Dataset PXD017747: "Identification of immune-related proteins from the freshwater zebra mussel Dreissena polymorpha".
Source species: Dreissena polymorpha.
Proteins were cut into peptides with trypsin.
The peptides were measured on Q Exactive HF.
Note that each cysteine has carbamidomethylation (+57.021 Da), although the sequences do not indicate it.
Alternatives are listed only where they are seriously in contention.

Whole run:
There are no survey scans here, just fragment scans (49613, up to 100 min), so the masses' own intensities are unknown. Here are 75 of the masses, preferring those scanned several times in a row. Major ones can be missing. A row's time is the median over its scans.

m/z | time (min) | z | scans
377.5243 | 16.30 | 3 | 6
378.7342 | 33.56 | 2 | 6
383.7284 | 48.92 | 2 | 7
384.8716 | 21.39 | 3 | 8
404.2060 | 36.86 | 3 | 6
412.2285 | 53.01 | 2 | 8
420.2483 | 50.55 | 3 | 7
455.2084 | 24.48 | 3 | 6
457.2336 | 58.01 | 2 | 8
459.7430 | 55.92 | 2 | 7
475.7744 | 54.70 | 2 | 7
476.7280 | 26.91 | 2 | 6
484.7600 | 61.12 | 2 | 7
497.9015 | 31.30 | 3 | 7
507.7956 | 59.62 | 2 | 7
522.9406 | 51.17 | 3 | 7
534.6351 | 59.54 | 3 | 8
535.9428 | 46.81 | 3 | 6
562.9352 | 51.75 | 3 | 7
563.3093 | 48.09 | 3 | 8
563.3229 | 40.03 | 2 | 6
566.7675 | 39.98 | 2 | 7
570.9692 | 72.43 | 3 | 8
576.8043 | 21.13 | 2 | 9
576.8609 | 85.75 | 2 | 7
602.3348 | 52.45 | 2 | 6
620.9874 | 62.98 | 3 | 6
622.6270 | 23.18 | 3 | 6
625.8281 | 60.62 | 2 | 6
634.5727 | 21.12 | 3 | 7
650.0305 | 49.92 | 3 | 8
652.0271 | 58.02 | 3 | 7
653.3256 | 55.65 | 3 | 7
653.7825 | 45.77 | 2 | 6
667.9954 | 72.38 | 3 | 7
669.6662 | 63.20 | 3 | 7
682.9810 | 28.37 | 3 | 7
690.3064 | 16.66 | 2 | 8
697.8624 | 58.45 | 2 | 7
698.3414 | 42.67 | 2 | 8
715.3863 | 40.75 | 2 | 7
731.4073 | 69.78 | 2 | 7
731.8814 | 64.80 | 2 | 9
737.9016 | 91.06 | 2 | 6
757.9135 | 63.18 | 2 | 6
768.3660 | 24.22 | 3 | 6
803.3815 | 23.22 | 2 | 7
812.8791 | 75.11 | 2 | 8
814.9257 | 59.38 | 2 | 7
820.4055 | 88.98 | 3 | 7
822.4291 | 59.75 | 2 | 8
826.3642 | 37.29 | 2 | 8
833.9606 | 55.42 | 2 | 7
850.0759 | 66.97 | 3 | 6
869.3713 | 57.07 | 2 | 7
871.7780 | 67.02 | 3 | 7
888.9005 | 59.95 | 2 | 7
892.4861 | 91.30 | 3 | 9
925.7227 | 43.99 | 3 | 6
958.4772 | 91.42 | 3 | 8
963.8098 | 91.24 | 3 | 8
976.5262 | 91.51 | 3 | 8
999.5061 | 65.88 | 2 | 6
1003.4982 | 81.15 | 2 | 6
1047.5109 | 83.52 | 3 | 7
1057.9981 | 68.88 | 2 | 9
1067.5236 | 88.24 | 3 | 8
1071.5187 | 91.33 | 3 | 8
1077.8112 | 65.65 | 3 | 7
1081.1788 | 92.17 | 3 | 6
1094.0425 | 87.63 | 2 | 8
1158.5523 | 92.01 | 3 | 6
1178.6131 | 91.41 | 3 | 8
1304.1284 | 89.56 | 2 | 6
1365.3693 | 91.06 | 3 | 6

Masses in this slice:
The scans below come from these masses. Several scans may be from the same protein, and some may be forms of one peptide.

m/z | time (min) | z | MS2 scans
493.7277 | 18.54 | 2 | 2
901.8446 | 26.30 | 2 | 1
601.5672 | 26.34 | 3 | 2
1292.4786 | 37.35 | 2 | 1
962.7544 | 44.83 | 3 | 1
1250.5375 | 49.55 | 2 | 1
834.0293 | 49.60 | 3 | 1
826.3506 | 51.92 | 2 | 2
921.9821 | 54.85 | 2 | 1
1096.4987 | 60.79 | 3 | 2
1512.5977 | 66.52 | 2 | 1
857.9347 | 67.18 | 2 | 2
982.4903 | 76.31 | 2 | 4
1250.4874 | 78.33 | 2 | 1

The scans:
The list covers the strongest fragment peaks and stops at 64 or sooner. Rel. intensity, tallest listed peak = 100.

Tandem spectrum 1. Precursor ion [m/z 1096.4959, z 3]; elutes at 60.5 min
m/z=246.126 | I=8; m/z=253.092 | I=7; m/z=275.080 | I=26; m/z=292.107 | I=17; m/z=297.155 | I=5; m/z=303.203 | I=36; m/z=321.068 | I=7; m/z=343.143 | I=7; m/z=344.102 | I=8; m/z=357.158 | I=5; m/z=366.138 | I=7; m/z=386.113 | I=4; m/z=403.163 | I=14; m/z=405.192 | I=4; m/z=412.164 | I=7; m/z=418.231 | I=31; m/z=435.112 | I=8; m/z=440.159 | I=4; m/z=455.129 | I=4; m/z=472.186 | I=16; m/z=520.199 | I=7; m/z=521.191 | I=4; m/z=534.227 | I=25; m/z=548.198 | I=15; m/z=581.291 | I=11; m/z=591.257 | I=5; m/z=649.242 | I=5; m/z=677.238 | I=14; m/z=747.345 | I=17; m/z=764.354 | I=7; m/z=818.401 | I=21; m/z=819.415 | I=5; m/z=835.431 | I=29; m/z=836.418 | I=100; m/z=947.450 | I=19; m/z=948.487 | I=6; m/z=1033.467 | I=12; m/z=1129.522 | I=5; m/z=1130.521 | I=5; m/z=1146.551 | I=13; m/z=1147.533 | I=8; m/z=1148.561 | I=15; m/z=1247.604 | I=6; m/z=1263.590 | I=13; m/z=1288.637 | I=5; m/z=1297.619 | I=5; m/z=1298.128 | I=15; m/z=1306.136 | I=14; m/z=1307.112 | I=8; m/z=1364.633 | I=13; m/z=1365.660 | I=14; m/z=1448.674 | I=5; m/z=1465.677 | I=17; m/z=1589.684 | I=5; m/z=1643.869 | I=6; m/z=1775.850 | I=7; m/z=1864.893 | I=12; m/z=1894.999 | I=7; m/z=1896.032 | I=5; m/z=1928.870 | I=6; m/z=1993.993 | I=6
Annotated peaks: 303.203 y3 +GVK; 418.231 y4 +N[Deamidated]; 581.291 y5 +Y; 836.418 y8 +PGT; 1263.590 y12; 1364.633 y13 +T; 1465.677 y14 +T; 1864.893 y18; 1306.136 y24²⁺; 275.080 b3 +GGC; 435.112 b4 +C; 548.198 b5 +L; 677.238 b6 +E; 818.401 y8-H2O; 947.450 y9-NH3; 1448.674 y14-NH3; 1297.619 y24-NH3²⁺; 520.199 a5; 649.242 a6; 321.068 internal CC; 357.158 internal PVC; 403.163 internal CLE; 472.186 internal PVCD; 747.345 internal PVCDFK
Proposed peptide: GGCCLEPVCDFKGTQLTTNGQQPGTYN[Deamidated]GVK (high)
Protein: Uncharacterized protein (DPMN_176532, A0A9D4E9N2)

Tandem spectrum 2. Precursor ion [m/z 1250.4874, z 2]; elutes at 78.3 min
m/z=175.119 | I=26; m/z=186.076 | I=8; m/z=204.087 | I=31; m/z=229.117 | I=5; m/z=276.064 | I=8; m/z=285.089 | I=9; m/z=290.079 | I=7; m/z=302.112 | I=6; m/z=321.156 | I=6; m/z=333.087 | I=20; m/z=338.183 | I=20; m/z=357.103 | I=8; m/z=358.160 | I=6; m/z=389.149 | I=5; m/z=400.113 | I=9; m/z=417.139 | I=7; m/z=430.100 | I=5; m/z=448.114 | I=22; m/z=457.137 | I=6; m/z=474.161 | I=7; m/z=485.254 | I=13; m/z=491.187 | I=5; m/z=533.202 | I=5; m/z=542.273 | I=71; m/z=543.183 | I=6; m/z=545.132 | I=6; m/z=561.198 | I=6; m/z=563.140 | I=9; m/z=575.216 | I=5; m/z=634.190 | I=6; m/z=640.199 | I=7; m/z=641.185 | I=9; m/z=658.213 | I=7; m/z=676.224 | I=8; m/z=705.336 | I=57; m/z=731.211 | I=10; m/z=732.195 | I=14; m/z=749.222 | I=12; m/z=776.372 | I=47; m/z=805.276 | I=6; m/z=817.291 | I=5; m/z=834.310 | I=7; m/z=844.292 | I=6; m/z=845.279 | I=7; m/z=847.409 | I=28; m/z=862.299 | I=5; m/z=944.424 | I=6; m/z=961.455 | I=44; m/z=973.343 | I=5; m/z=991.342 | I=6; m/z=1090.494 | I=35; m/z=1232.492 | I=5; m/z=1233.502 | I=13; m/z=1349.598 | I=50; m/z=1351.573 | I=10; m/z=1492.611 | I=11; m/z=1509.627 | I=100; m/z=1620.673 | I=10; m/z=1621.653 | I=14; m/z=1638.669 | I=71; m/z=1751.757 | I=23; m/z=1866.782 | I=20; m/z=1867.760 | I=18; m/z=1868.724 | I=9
Annotated peaks: 175.119 y1 +R; 338.183 y2 +Y; 485.254 y3 +F; 542.273 y4 +G; 705.336 y5 +Y; 776.372 y6 +A; 847.409 y7 +A; 961.455 y8 +N; 1090.494 y9 +E; 1349.598 y11 +VC; 1509.627 y12 +C; 1638.669 y13 +E; 1751.757 y14 +L; 1866.782 y15 +D; 302.112 b2 +WD; 417.139 b3 +D; 474.161 b4 +G; 634.190 b5 +C; 749.222 b6 +D; 862.299 b7 +L; 991.342 b8 +E; 321.156 y2-NH3; 944.424 y8-NH3; 1233.502 y10-NH3; 1492.611 y12-NH3; 1620.673 y13-H2O; 1621.653 y13-NH3; 731.211 b6-H2O; 844.292 b7-H2O; 973.343 b8-H2O; 389.149 a3; 834.310 a7; 229.117 internal DL; 276.064 internal CD; 290.079 internal EC; 333.087 internal DGC; 358.160 internal DLE; 448.114 internal DDGC
Proposed peptide: WDDGCDLECVCENAAYGFYR (very high)
Protein: Uncharacterized protein (DPMN_176532, A0A9D4E9N2)

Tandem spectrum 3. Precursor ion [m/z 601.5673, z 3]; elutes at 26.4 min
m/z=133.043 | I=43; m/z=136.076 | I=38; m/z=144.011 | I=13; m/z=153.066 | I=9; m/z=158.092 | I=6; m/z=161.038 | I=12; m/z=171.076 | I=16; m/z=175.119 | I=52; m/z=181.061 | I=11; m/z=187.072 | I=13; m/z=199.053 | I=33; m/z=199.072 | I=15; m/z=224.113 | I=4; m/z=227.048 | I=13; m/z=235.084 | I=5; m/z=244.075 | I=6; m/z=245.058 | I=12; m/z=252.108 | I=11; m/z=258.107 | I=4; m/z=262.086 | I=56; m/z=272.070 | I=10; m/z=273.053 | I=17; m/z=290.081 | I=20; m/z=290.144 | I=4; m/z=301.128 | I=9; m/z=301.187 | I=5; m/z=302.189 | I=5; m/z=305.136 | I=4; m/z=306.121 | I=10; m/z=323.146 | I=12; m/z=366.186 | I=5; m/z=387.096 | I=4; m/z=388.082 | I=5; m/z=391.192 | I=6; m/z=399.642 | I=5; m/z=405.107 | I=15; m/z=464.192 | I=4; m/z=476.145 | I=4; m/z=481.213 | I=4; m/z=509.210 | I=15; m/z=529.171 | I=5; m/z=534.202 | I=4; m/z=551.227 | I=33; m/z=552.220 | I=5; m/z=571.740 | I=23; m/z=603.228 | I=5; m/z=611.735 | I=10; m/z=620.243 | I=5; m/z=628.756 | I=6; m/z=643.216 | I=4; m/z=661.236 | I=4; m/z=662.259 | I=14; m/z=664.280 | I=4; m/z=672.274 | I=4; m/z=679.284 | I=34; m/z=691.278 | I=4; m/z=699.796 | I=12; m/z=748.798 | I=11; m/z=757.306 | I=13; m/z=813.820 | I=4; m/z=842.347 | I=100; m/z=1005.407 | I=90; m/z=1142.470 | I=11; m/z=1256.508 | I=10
Annotated peaks: 175.119 y1 +R; 290.144 y2 +D; 391.192 y3 +T; 551.227 y4 +C; 679.284 y5 +Q; 842.347 y6 +Y; 1005.407 y7 +Y; 1142.470 y8 +H; 571.740 y8²⁺; 1256.508 y9 +N; 628.756 y9²⁺; 664.280 y10²⁺ +A; 699.796 y11²⁺ +A; 757.306 y12²⁺ +D; 290.081 b2 +CE; 405.107 b3 +D; 476.145 b4 +A; 399.642 b7²⁺ +ANH; 158.092 y1-NH3; 534.202 y4-NH3; 662.259 y5-NH3; 620.243 y9-NH3²⁺; 691.278 y11-NH3²⁺; 748.798 y12-NH3²⁺; 272.070 b2-H2O; 387.096 b3-H2O; 529.171 b5-H2O; 643.216 b6-H2O; 133.043 a1; 262.086 a2; 187.072 internal DA; 224.113 internal NH-CO; 252.108 internal NH; 258.107 internal DAA; 301.128 internal HY; 323.146 internal ANH; 464.192 internal HYY; 136.076 immonium Y
Proposed peptide: CEDAANHYYQCTDR (very high)
Protein: Uncharacterized protein (DPMN_176532, A0A9D4E9N2)

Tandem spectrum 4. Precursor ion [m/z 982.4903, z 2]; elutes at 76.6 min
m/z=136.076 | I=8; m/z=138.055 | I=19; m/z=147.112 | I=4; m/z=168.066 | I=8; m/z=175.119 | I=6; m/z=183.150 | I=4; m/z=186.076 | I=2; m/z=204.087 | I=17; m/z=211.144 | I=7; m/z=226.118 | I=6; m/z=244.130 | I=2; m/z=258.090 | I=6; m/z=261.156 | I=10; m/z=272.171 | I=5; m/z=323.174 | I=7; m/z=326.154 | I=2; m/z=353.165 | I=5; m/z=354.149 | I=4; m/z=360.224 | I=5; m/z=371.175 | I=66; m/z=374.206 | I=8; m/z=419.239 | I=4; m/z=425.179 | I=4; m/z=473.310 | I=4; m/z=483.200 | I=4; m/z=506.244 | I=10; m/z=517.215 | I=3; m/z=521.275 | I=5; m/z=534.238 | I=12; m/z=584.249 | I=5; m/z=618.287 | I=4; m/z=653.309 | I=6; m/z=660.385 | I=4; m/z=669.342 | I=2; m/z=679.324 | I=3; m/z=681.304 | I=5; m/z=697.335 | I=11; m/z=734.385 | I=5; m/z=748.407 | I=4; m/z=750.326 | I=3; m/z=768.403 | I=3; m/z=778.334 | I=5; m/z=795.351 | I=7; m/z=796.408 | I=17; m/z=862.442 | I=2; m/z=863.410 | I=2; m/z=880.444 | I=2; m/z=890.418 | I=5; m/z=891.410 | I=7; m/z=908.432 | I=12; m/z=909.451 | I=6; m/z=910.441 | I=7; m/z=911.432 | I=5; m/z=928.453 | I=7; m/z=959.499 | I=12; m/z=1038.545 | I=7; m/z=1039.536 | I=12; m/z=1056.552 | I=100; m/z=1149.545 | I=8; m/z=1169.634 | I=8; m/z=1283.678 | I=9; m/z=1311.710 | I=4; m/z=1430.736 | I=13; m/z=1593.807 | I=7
Annotated peaks: 147.112 y1 +K; 261.156 y2 +N; 360.224 y3 +V; 473.310 y4 +L; 734.385 y6 +CT; 862.442 y7 +Q; 959.499 y8 +P; 1056.552 y9 +P; 1169.634 y10 +L; 1283.678 y11 +N; 1430.736 y12 +F; 1593.807 y13 +Y; 258.090 b2 +CP; 371.175 b3 +L; 534.238 b4 +Y; 681.304 b5 +F; 795.351 b6 +N; 908.432 b7 +L; 244.130 y2-NH3; 1038.545 y9-H2O; 353.165 b3-H2O; 890.418 b7-H2O; 891.410 b7-NH3; 506.244 a4; 653.309 a5; 880.444 a7; 183.150 internal PL-CO; 211.144 internal PL; 226.118 internal PQ; 323.174 internal PPQ; 374.206 internal PLY; 425.179 internal YFN; 483.200 internal PPQC; 521.275 internal PLYF; 584.249 internal PPQCT; 697.335 internal PPQCTL; 748.407 internal PLYFNL; 136.076 immonium Y
Proposed peptide: CPLYFNLPPQCTLVNK (very high)
Protein: Uncharacterized protein (DPMN_176532, A0A9D4E9N2)

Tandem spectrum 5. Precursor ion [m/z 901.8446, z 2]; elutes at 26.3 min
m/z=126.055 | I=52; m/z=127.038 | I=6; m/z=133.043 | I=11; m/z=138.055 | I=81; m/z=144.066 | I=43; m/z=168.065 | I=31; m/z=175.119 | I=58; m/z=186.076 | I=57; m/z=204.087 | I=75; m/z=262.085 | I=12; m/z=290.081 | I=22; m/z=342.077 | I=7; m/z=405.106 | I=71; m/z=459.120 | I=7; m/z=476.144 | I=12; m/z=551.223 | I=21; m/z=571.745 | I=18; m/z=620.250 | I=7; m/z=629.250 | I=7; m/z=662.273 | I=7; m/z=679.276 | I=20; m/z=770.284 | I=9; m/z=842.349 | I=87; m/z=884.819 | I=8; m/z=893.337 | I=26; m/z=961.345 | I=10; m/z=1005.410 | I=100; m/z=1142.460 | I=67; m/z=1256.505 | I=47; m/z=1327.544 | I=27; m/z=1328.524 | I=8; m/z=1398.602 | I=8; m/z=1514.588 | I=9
The same neutral mass as scan 3, in a different charge state and at about the same time. Shared peaks include scan 3's y1, y4, y5, y6, y7, y8, y8²⁺ and y9.
Annotated peaks: 175.119 y1 +R; 551.223 y4 +CTD; 679.276 y5 +Q; 842.349 y6 +Y; 1005.410 y7 +Y; 1142.460 y8 +H; 571.745 y8²⁺; 1256.505 y9 +N; 1327.544 y10 +A; 1398.602 y11 +A; 290.081 b2 +CE; 405.106 b3 +D; 476.144 b4 +A; 961.345 b8; 620.250 y9-NH3²⁺; 133.043 a1; 262.085 a2; 893.337 precursor-NH3²⁺
Proposed peptide: CEDAANHYYQCTDR (very high)
Protein: Uncharacterized protein (DPMN_176532, A0A9D4E9N2)

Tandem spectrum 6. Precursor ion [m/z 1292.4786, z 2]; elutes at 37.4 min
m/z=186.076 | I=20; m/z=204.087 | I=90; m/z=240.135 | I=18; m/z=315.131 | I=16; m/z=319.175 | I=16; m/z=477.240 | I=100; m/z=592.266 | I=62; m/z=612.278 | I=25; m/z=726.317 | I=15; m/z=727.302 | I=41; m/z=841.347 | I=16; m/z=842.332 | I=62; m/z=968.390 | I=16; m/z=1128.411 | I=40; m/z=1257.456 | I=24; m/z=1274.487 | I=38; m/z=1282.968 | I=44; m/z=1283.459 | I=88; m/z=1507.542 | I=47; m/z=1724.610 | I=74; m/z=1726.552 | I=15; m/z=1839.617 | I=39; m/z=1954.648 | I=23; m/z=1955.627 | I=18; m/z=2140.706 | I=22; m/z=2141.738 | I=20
Annotated peaks: 319.175 y3 +SGR; 477.240 y5 +AS; 592.266 y6 +D; 968.390 y9 +TCD; 1128.411 y10 +C; 1257.456 y11 +E; 1507.542 y13 +SY; 1724.610 y15 +GC; 1839.617 y16 +D; 1954.648 y17 +D; 2140.706 y18 +W; 315.131 b3 +QGE; 612.278 b5-NH3; 726.317 b6-H2O; 727.302 b6-NH3; 841.347 b7-H2O; 842.332 b7-NH3; 1282.968 precursor-H2O²⁺; 1283.459 precursor-NH3²⁺
Proposed peptide: QGEKWDDGCSYECTCDDASSGR isolated at M+1 (very high)
Protein: Uncharacterized protein (DPMN_176532, A0A9D4E9N2)

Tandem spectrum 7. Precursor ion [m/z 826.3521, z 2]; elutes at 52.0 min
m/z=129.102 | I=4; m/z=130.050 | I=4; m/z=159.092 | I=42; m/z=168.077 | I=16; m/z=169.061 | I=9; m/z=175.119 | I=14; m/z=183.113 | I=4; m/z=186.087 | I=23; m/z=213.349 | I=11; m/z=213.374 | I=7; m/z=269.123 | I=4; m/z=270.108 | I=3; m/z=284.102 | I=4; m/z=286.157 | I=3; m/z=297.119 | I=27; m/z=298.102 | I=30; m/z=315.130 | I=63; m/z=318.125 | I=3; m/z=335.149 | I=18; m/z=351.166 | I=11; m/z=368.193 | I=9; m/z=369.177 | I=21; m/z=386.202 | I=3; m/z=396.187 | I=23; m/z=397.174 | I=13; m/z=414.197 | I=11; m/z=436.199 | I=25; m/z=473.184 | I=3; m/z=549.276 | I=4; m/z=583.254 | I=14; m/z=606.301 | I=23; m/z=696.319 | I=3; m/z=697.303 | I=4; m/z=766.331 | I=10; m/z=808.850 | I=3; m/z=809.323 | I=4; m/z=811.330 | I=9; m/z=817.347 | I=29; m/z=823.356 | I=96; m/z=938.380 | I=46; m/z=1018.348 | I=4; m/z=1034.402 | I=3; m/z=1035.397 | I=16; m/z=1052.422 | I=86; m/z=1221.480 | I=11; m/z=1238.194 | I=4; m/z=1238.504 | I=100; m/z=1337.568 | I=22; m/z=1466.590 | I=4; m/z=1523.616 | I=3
Annotated peaks: 175.119 y1 +R; 335.149 y2 +C; 436.199 y3 +T; 549.276 y4 +L; 606.301 y5 +G; 766.331 y6 +C; 823.356 y7 +G; 938.380 y8 +D; 1052.422 y9 +N; 1238.504 y10 +W; 1337.568 y11 +V; 1466.590 y12 +E; 1523.616 y13 +G; 186.087 b2 +QG; 315.130 b3 +E; 414.197 b4 +V; 318.125 y2-NH3; 1034.402 y9-H2O; 1035.397 y9-NH3; 1221.480 y10-NH3; 168.077 b2-H2O; 169.061 b2-NH3; 297.119 b3-H2O; 298.102 b3-NH3; 396.187 b4-H2O; 397.174 b4-NH3; 583.254 b5-NH3; 696.319 b6-H2O; 697.303 b6-NH3; 811.330 b7-H2O; 386.202 a4; 817.347 precursor-H2O²⁺; 159.092 immonium W
Proposed peptide: QGEVWNDGCGLTCR (very high)
Protein: Uncharacterized protein (DPMN_176532, A0A9D4E9N2)

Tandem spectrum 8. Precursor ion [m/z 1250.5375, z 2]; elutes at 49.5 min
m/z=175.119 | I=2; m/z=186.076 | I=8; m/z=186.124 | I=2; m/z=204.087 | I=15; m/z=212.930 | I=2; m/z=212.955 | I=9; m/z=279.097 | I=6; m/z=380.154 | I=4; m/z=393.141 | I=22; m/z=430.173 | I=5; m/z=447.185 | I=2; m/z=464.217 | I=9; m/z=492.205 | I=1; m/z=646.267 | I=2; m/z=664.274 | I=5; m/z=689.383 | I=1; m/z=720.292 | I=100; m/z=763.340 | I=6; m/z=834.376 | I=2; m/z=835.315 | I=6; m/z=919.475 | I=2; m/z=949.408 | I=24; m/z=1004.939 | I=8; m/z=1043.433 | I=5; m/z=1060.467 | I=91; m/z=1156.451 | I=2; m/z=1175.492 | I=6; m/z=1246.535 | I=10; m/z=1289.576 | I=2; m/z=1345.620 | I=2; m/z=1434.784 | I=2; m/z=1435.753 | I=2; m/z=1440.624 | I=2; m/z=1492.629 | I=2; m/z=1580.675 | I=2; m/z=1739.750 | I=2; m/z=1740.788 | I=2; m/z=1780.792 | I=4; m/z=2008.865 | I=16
Annotated peaks: 175.119 y1 +R; 720.292 y5; 835.315 y6 +D; 1060.467 y8 +PK; 1175.492 y9 +D; 1246.535 y10 +A; 1345.620 y11 +V; 1739.750 y14 +CSF; 2008.865 y17 +PAT; 1004.939 y17²⁺; 279.097 b2 +YD; 393.141 b3 +N; 492.205 b4 +V; 1440.624 b13; 1780.792 b16 +PKD; 1043.433 y8-NH3; 464.217 a4; 430.173 internal PATC; 664.274 internal PATCSF
Proposed peptide: YDNVPATCSFVADPKDPQCCR (very high)
Protein: Uncharacterized protein (DPMN_176532, A0A9D4E9N2)

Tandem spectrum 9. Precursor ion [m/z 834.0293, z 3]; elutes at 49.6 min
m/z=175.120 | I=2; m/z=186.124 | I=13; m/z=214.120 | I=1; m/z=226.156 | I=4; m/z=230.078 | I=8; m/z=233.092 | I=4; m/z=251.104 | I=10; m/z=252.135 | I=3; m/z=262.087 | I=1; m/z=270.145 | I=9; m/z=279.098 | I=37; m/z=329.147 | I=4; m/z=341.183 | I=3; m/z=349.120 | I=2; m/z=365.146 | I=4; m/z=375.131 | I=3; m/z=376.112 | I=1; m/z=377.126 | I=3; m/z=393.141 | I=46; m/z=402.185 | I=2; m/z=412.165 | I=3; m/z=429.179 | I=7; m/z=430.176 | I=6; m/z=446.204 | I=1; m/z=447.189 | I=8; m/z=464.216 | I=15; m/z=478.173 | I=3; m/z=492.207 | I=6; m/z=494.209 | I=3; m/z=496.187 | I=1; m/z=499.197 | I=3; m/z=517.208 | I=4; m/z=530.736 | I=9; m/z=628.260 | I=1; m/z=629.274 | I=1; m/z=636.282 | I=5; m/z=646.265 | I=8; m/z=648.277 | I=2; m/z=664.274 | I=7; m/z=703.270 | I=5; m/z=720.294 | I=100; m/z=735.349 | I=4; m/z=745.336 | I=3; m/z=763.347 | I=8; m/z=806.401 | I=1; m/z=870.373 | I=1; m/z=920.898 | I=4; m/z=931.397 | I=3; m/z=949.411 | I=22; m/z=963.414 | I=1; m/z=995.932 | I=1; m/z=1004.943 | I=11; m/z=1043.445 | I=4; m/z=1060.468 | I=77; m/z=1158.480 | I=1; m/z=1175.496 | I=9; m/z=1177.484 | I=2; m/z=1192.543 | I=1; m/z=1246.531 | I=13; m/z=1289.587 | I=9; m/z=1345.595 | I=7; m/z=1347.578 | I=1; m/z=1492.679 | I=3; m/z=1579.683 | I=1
Same neutral mass as scan 8, at another charge and at about the same time. The peaks in common include that scan's b4, y1, y5, y8, y9, y10, y11 and y17²⁺.
Annotated peaks: 175.120 y1 +R; 720.294 y5; 963.414 y7 +KD; 1060.468 y8 +P; 530.736 y8²⁺; 1175.496 y9 +D; 1246.531 y10 +A; 1345.595 y11 +V; 1492.679 y12 +F; 1579.683 y13 +S; 870.373 y14²⁺ +C; 920.898 y15²⁺ +T; 1004.943 y17²⁺ +PA; 279.098 b2 +YD; 393.141 b3 +N; 492.207 b4 +V; 703.270 y5-NH3; 1043.445 y8-NH3; 1158.480 y9-NH3; 995.932 y17-H2O²⁺; 375.131 b3-H2O; 376.112 b3-NH3; 251.104 a2; 365.146 a3; 464.216 a4; 186.124 internal NV-CO; 214.120 internal NV; 226.156 internal PK; 230.078 internal DN; 252.135 internal PAT-H2O; 262.087 internal TC; 270.145 internal PAT; 329.147 internal DNV; 341.183 internal DPK; 349.120 internal TCS; 430.176 internal PATC; 494.209 internal CSFV; 496.187 internal TCSF; 517.208 internal PATCS; 664.274 internal PATCSF
Proposed peptide: YDNVPATCSFVADPKDPQCCR (very high)
Protein: Uncharacterized protein (DPMN_176532, A0A9D4E9N2)

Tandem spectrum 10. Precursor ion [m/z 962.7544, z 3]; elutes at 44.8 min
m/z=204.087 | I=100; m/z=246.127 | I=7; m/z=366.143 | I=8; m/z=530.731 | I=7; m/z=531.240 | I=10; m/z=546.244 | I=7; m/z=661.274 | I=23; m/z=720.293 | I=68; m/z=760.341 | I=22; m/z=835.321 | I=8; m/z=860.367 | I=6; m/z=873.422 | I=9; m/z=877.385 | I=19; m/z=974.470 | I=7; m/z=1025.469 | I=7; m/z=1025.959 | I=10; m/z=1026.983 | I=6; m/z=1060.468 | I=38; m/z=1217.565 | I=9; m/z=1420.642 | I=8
Annotated peaks: 720.293 y5; 835.321 y6 +D; 1060.468 y8 +PK; 530.731 y8²⁺; 877.385 b7; 1025.959 b18²⁺; 531.240 b4-H2O; 860.367 b7-NH3
Proposed peptide: CPKYDNVPATCSFVADPKDPQCCR isolated at M+1 (low)
Protein: Uncharacterized protein (DPMN_176532, A0A9D4E9N2), if the peptide is right

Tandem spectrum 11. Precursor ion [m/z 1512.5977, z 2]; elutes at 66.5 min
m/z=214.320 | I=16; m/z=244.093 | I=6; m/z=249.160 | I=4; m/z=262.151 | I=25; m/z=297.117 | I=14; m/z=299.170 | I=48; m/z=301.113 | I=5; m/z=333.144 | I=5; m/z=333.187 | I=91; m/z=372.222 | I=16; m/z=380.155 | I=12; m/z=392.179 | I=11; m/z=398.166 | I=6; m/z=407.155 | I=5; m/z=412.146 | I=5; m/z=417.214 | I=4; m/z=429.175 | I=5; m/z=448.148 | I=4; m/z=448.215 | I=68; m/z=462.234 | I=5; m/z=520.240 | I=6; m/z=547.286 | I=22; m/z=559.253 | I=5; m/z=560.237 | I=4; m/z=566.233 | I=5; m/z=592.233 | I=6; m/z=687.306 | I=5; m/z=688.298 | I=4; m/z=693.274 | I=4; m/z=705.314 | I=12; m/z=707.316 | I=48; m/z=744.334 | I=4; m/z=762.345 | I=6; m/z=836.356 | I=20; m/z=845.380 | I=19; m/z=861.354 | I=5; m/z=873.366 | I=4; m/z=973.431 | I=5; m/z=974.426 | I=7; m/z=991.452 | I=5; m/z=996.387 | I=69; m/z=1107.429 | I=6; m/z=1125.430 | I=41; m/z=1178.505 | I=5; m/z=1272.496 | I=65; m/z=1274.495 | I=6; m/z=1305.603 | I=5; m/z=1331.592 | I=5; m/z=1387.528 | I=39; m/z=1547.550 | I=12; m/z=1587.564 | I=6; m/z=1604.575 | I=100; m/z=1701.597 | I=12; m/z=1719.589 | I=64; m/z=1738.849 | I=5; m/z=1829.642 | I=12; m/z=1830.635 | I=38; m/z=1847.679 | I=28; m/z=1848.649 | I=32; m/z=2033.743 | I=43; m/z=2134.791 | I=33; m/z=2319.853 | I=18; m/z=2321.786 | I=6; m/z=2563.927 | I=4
Annotated peaks: 262.151 y2 +SR; 333.187 y3 +A; 448.215 y4 +D; 547.286 y5 +V; 707.316 y6 +C; 836.356 y7 +E; 996.387 y8 +C; 1125.430 y9 +E; 1272.496 y10 +F; 1387.528 y11 +D; 1547.550 y12 +C; 1604.575 y13 +G; 1719.589 y14 +D; 1847.679 y15 +Q; 2033.743 y16 +W; 2134.791 y17 +T; 2319.853 y19 +GQ; 299.170 b3 +GQI; 462.234 b4 +Y; 705.314 b6 +DQ; 762.345 b7 +G; 991.452 b9 +QT; 1305.603 b11 +WQ; 1107.429 y9-H2O; 1587.564 y13-NH3; 1701.597 y14-H2O; 1829.642 y15-H2O; 1830.635 y15-NH3; 559.253 b5-H2O; 560.237 b5-NH3; 687.306 b6-H2O; 688.298 b6-NH3; 744.334 b7-H2O; 873.366 b8-NH3; 973.431 b9-H2O; 974.426 b9-NH3; 244.093 internal DQ; 301.113 internal DQG; 392.179 internal IYD; 407.155 internal YDQ; 429.175 internal DQGQ; 520.240 internal QIYD
Proposed peptide: GQIYDQGQTWQDGCDFECECVDASR (very high)
Protein: Uncharacterized protein (DPMN_176532, A0A9D4E9N2)

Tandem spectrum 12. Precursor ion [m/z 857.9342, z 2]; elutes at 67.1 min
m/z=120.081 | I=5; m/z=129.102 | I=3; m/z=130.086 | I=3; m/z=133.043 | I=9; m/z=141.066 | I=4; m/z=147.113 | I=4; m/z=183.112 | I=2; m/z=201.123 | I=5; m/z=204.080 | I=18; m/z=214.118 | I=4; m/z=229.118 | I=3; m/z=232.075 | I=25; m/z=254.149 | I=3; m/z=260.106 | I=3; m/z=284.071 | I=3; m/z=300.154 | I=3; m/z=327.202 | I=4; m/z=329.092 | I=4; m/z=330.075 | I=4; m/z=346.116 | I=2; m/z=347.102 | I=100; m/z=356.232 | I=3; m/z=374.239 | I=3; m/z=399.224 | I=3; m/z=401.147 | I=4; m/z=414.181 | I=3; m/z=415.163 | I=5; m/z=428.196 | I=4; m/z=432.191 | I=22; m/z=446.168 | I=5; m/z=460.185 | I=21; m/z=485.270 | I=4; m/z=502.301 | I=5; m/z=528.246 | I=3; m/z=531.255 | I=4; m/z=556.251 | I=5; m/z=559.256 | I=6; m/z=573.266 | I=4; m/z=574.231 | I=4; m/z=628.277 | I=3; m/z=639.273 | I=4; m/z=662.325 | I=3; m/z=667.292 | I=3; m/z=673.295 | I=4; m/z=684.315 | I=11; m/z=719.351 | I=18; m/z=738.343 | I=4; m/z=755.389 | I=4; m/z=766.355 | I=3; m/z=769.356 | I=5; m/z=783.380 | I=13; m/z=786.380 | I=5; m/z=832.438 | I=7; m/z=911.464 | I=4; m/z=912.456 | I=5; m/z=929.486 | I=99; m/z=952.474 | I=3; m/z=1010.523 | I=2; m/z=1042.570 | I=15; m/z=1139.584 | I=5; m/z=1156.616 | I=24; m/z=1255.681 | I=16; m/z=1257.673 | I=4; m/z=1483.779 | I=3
Annotated peaks: 147.113 y1 +K; 374.239 y3 +QV; 502.301 y4 +Q; 662.325 y5 +C; 719.351 y6 +G; 832.438 y7 +L; 929.486 y8 +P; 1042.570 y9 +L; 1156.616 y10 +N; 1255.681 y11 +V; 1483.779 y13 +DI; 232.075 b2 +CA; 347.102 b3 +D; 460.185 b4 +I; 559.256 b5 +V; 673.295 b6 +N; 786.380 b7 +L; 129.102 y1-H2O; 130.086 y1-NH3; 356.232 y3-H2O; 485.270 y4-NH3; 912.456 y8-NH3; 1139.584 y10-NH3; 329.092 b3-H2O; 769.356 b7-NH3; 133.043 a1; 204.080 a2; 432.191 a4; 531.255 a5; 201.123 internal DI-CO; 214.118 internal VN; 229.118 internal DI; 300.154 internal ADI; 327.202 internal IVN; 346.116 internal GCQ; 399.224 internal ADIV; 428.196 internal PLGC; 556.251 internal PLGCQ; 684.315 internal PLGCQQ
Proposed peptide: CADIVNLPLGCQQVK (very high)
Protein: Uncharacterized protein (DPMN_176532, A0A9D4E9N2)

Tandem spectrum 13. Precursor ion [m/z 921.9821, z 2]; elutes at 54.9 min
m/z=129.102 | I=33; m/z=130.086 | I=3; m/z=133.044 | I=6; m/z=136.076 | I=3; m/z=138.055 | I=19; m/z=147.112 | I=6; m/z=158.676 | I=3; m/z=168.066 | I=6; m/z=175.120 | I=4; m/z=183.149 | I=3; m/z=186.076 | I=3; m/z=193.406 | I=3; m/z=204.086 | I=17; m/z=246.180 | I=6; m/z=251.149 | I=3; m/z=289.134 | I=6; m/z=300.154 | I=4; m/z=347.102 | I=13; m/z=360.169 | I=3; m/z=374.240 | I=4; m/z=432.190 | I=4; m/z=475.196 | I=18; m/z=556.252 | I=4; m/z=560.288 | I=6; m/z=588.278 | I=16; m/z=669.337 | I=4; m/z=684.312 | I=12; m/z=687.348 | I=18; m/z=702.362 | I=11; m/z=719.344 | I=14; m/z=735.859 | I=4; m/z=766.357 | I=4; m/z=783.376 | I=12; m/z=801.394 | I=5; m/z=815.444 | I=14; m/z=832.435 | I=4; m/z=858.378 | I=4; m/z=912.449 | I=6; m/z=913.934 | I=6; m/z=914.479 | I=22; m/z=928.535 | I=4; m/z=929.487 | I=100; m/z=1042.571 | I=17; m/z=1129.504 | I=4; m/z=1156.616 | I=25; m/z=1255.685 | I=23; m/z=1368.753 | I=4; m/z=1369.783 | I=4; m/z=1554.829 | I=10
Compared with scan 12, this peptide measures about 128.10 Da heavier. Shared peaks include that scan's y1, y3, y6, y7, y8, y9, y10 and y11. Moved by the same mass: scan 12's b2 to 360.169 (b3 here), b3 to 475.196 (b4 here), b4 to 588.278 (b5 here), b5 to 687.348 (b6 here), b6 to 801.394 (b7 here).
Annotated peaks: 147.112 y1 +K; 246.180 y2 +V; 374.240 y3 +Q; 719.344 y6 +GCQ; 832.435 y7 +L; 929.487 y8 +P; 1042.571 y9 +L; 1156.616 y10 +N; 1255.685 y11 +V; 1368.753 y12 +I; 1554.829 y14 +AD; 289.134 b2 +KC; 360.169 b3 +A; 475.196 b4 +D; 588.278 b5 +I; 687.348 b6 +V; 801.394 b7 +N; 914.479 b8 +L; 129.102 y1-H2O; 130.086 y1-NH3; 912.449 y8-NH3; 669.337 b6-H2O; 783.376 b7-H2O; 560.288 a5; 300.154 internal ADI; 347.102 internal CAD; 556.252 internal PLGCQ; 684.312 internal PLGCQQ; 133.044 immonium C(cam)
Proposed peptide: KCADIVNLPLGCQQVK (very high)
Protein: Uncharacterized protein (DPMN_176532, A0A9D4E9N2)

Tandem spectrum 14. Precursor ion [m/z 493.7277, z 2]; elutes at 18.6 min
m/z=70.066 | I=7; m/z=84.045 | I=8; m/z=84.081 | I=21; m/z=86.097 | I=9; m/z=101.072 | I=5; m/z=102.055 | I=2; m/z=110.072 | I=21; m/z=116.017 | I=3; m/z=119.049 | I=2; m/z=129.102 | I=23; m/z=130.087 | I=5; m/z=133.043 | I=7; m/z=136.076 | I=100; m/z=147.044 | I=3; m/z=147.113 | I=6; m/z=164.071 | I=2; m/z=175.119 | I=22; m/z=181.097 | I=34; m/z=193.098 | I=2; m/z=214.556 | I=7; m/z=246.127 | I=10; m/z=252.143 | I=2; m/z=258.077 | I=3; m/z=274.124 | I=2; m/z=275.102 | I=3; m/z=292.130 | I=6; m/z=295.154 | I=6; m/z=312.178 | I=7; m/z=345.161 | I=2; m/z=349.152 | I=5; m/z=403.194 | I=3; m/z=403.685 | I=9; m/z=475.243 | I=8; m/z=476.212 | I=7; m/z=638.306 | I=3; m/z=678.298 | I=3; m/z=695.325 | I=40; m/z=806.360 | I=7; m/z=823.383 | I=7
Annotated peaks: 175.119 y1 +R; 312.178 y2 +H; 475.243 y3 +Y; 638.306 y4 +Y; 695.325 y5 +G; 823.383 y6 +Q; 292.130 b2 +YQ; 349.152 b3 +G; 295.154 y2-NH3; 678.298 y5-NH3; 806.360 y6-NH3; 403.685 y6-NH3²⁺; 275.102 b2-NH3; 84.045 immonium Q-NH3; 101.072 immonium Q; 110.072 immonium H; 136.076 immonium Y
Proposed peptide: YQGYYHR (very high)
Protein: Uncharacterized protein (DPMN_176532, A0A9D4E9N2)

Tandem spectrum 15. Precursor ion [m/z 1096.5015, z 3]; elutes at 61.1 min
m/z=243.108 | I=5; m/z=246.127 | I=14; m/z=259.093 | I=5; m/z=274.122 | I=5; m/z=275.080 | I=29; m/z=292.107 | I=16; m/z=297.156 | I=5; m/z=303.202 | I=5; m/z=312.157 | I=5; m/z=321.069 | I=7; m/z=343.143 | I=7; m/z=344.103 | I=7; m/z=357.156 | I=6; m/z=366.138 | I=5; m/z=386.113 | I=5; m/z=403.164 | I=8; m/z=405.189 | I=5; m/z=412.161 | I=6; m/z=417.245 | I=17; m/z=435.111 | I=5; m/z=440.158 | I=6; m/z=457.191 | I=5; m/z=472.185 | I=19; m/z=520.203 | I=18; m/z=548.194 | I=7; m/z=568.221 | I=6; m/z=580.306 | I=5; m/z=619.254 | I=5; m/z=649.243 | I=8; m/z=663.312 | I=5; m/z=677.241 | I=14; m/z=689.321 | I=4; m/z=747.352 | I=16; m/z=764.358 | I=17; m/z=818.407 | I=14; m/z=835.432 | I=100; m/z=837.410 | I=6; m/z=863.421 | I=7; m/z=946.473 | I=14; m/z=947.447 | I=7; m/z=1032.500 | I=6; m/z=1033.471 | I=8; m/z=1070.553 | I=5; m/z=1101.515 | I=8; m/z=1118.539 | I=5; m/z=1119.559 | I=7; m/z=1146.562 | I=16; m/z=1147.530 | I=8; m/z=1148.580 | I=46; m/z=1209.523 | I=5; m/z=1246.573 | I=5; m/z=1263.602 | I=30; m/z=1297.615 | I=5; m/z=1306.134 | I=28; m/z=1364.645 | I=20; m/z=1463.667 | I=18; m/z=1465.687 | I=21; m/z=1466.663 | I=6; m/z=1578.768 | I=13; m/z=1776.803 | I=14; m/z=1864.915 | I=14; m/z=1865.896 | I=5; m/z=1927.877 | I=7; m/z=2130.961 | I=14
Same precursor as scan 1. A modification may sit on another residue here, which would move the fragments between the two sites. The peaks in common include that scan's b5, b6, y3, y12, y13, y14, y18 and y24²⁺.
Annotated peaks: 303.202 y3 +GVK; 417.245 y4 +N; 580.306 y5 +Y; 835.432 y8 +PGT; 1148.580 y11 +GQQ; 1263.602 y12 +N[Deamidated]; 1364.645 y13 +T; 1465.687 y14 +T; 1578.768 y15 +L; 1864.915 y18 +GTQ; 1070.553 y20²⁺ +FK; 1306.134 y24²⁺; 275.080 b3 +GGC; 435.111 b4 +C; 548.194 b5 +L; 677.241 b6 +E; 818.407 y8-NH3; 946.473 y9-NH3; 1246.573 y12-NH3; 1119.559 y21-NH3²⁺; 1297.615 y24-NH3²⁺; 520.203 a5; 649.243 a6; 246.127 internal CL-CO; 274.122 internal CL; 321.069 internal CC; 403.164 internal CLE; 472.185 internal PVCD; 619.254 internal PVCDF; 747.352 internal PVCDFK
Proposed peptide: GGCCLEPVCDFKGTQLTTN[Deamidated]GQQPGTYNGVK (very high)
Protein: Uncharacterized protein (DPMN_176532, A0A9D4E9N2)

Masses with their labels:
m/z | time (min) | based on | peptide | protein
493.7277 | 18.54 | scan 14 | YQGYYHR | Uncharacterized protein (A0A9D4E9N2)
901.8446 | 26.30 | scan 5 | CEDAANHYYQCTDR | Uncharacterized protein (A0A9D4E9N2)
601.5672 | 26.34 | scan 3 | CEDAANHYYQCTDR | Uncharacterized protein (A0A9D4E9N2)
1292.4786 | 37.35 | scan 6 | QGEKWDDGCSYECTCDDASSGR isolated at M+1 | Uncharacterized protein (A0A9D4E9N2)
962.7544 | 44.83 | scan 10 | CPKYDNVPATCSFVADPKDPQCCR isolated at M+1 (uncertain) | Uncharacterized protein (A0A9D4E9N2), if the peptide is right
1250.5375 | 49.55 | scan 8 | YDNVPATCSFVADPKDPQCCR | Uncharacterized protein (A0A9D4E9N2)
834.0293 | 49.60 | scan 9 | YDNVPATCSFVADPKDPQCCR | Uncharacterized protein (A0A9D4E9N2)
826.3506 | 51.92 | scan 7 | QGEVWNDGCGLTCR | Uncharacterized protein (A0A9D4E9N2)
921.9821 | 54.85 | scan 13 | KCADIVNLPLGCQQVK | Uncharacterized protein (A0A9D4E9N2)
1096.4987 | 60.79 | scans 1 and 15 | GGCCLEPVCDFKGTQLTTN[Deamidated]GQQPGTYNGVK | Uncharacterized protein (A0A9D4E9N2)
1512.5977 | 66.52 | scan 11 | GQIYDQGQTWQDGCDFECECVDASR | Uncharacterized protein (A0A9D4E9N2)
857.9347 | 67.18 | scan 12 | CADIVNLPLGCQQVK | Uncharacterized protein (A0A9D4E9N2)
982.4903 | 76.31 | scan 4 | CPLYFNLPPQCTLVNK | Uncharacterized protein (A0A9D4E9N2)
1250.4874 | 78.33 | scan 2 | WDDGCDLECVCENAAYGFYR | Uncharacterized protein (A0A9D4E9N2)

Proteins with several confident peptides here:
- Scans 1, 2, 3, 4, 5, 6, 7, 8, 9, 11, 12, 13, 14 and 15: 11 peptides of Uncharacterized protein (DPMN_176532, A0A9D4E9N2). These scans cover residues 1010-1031, 1038-1083, 1239-1258, 1262-1277, 1551-1585, 1589-1609 and 1656-1680 of its 1687 residues. Scan 10 may belong here too.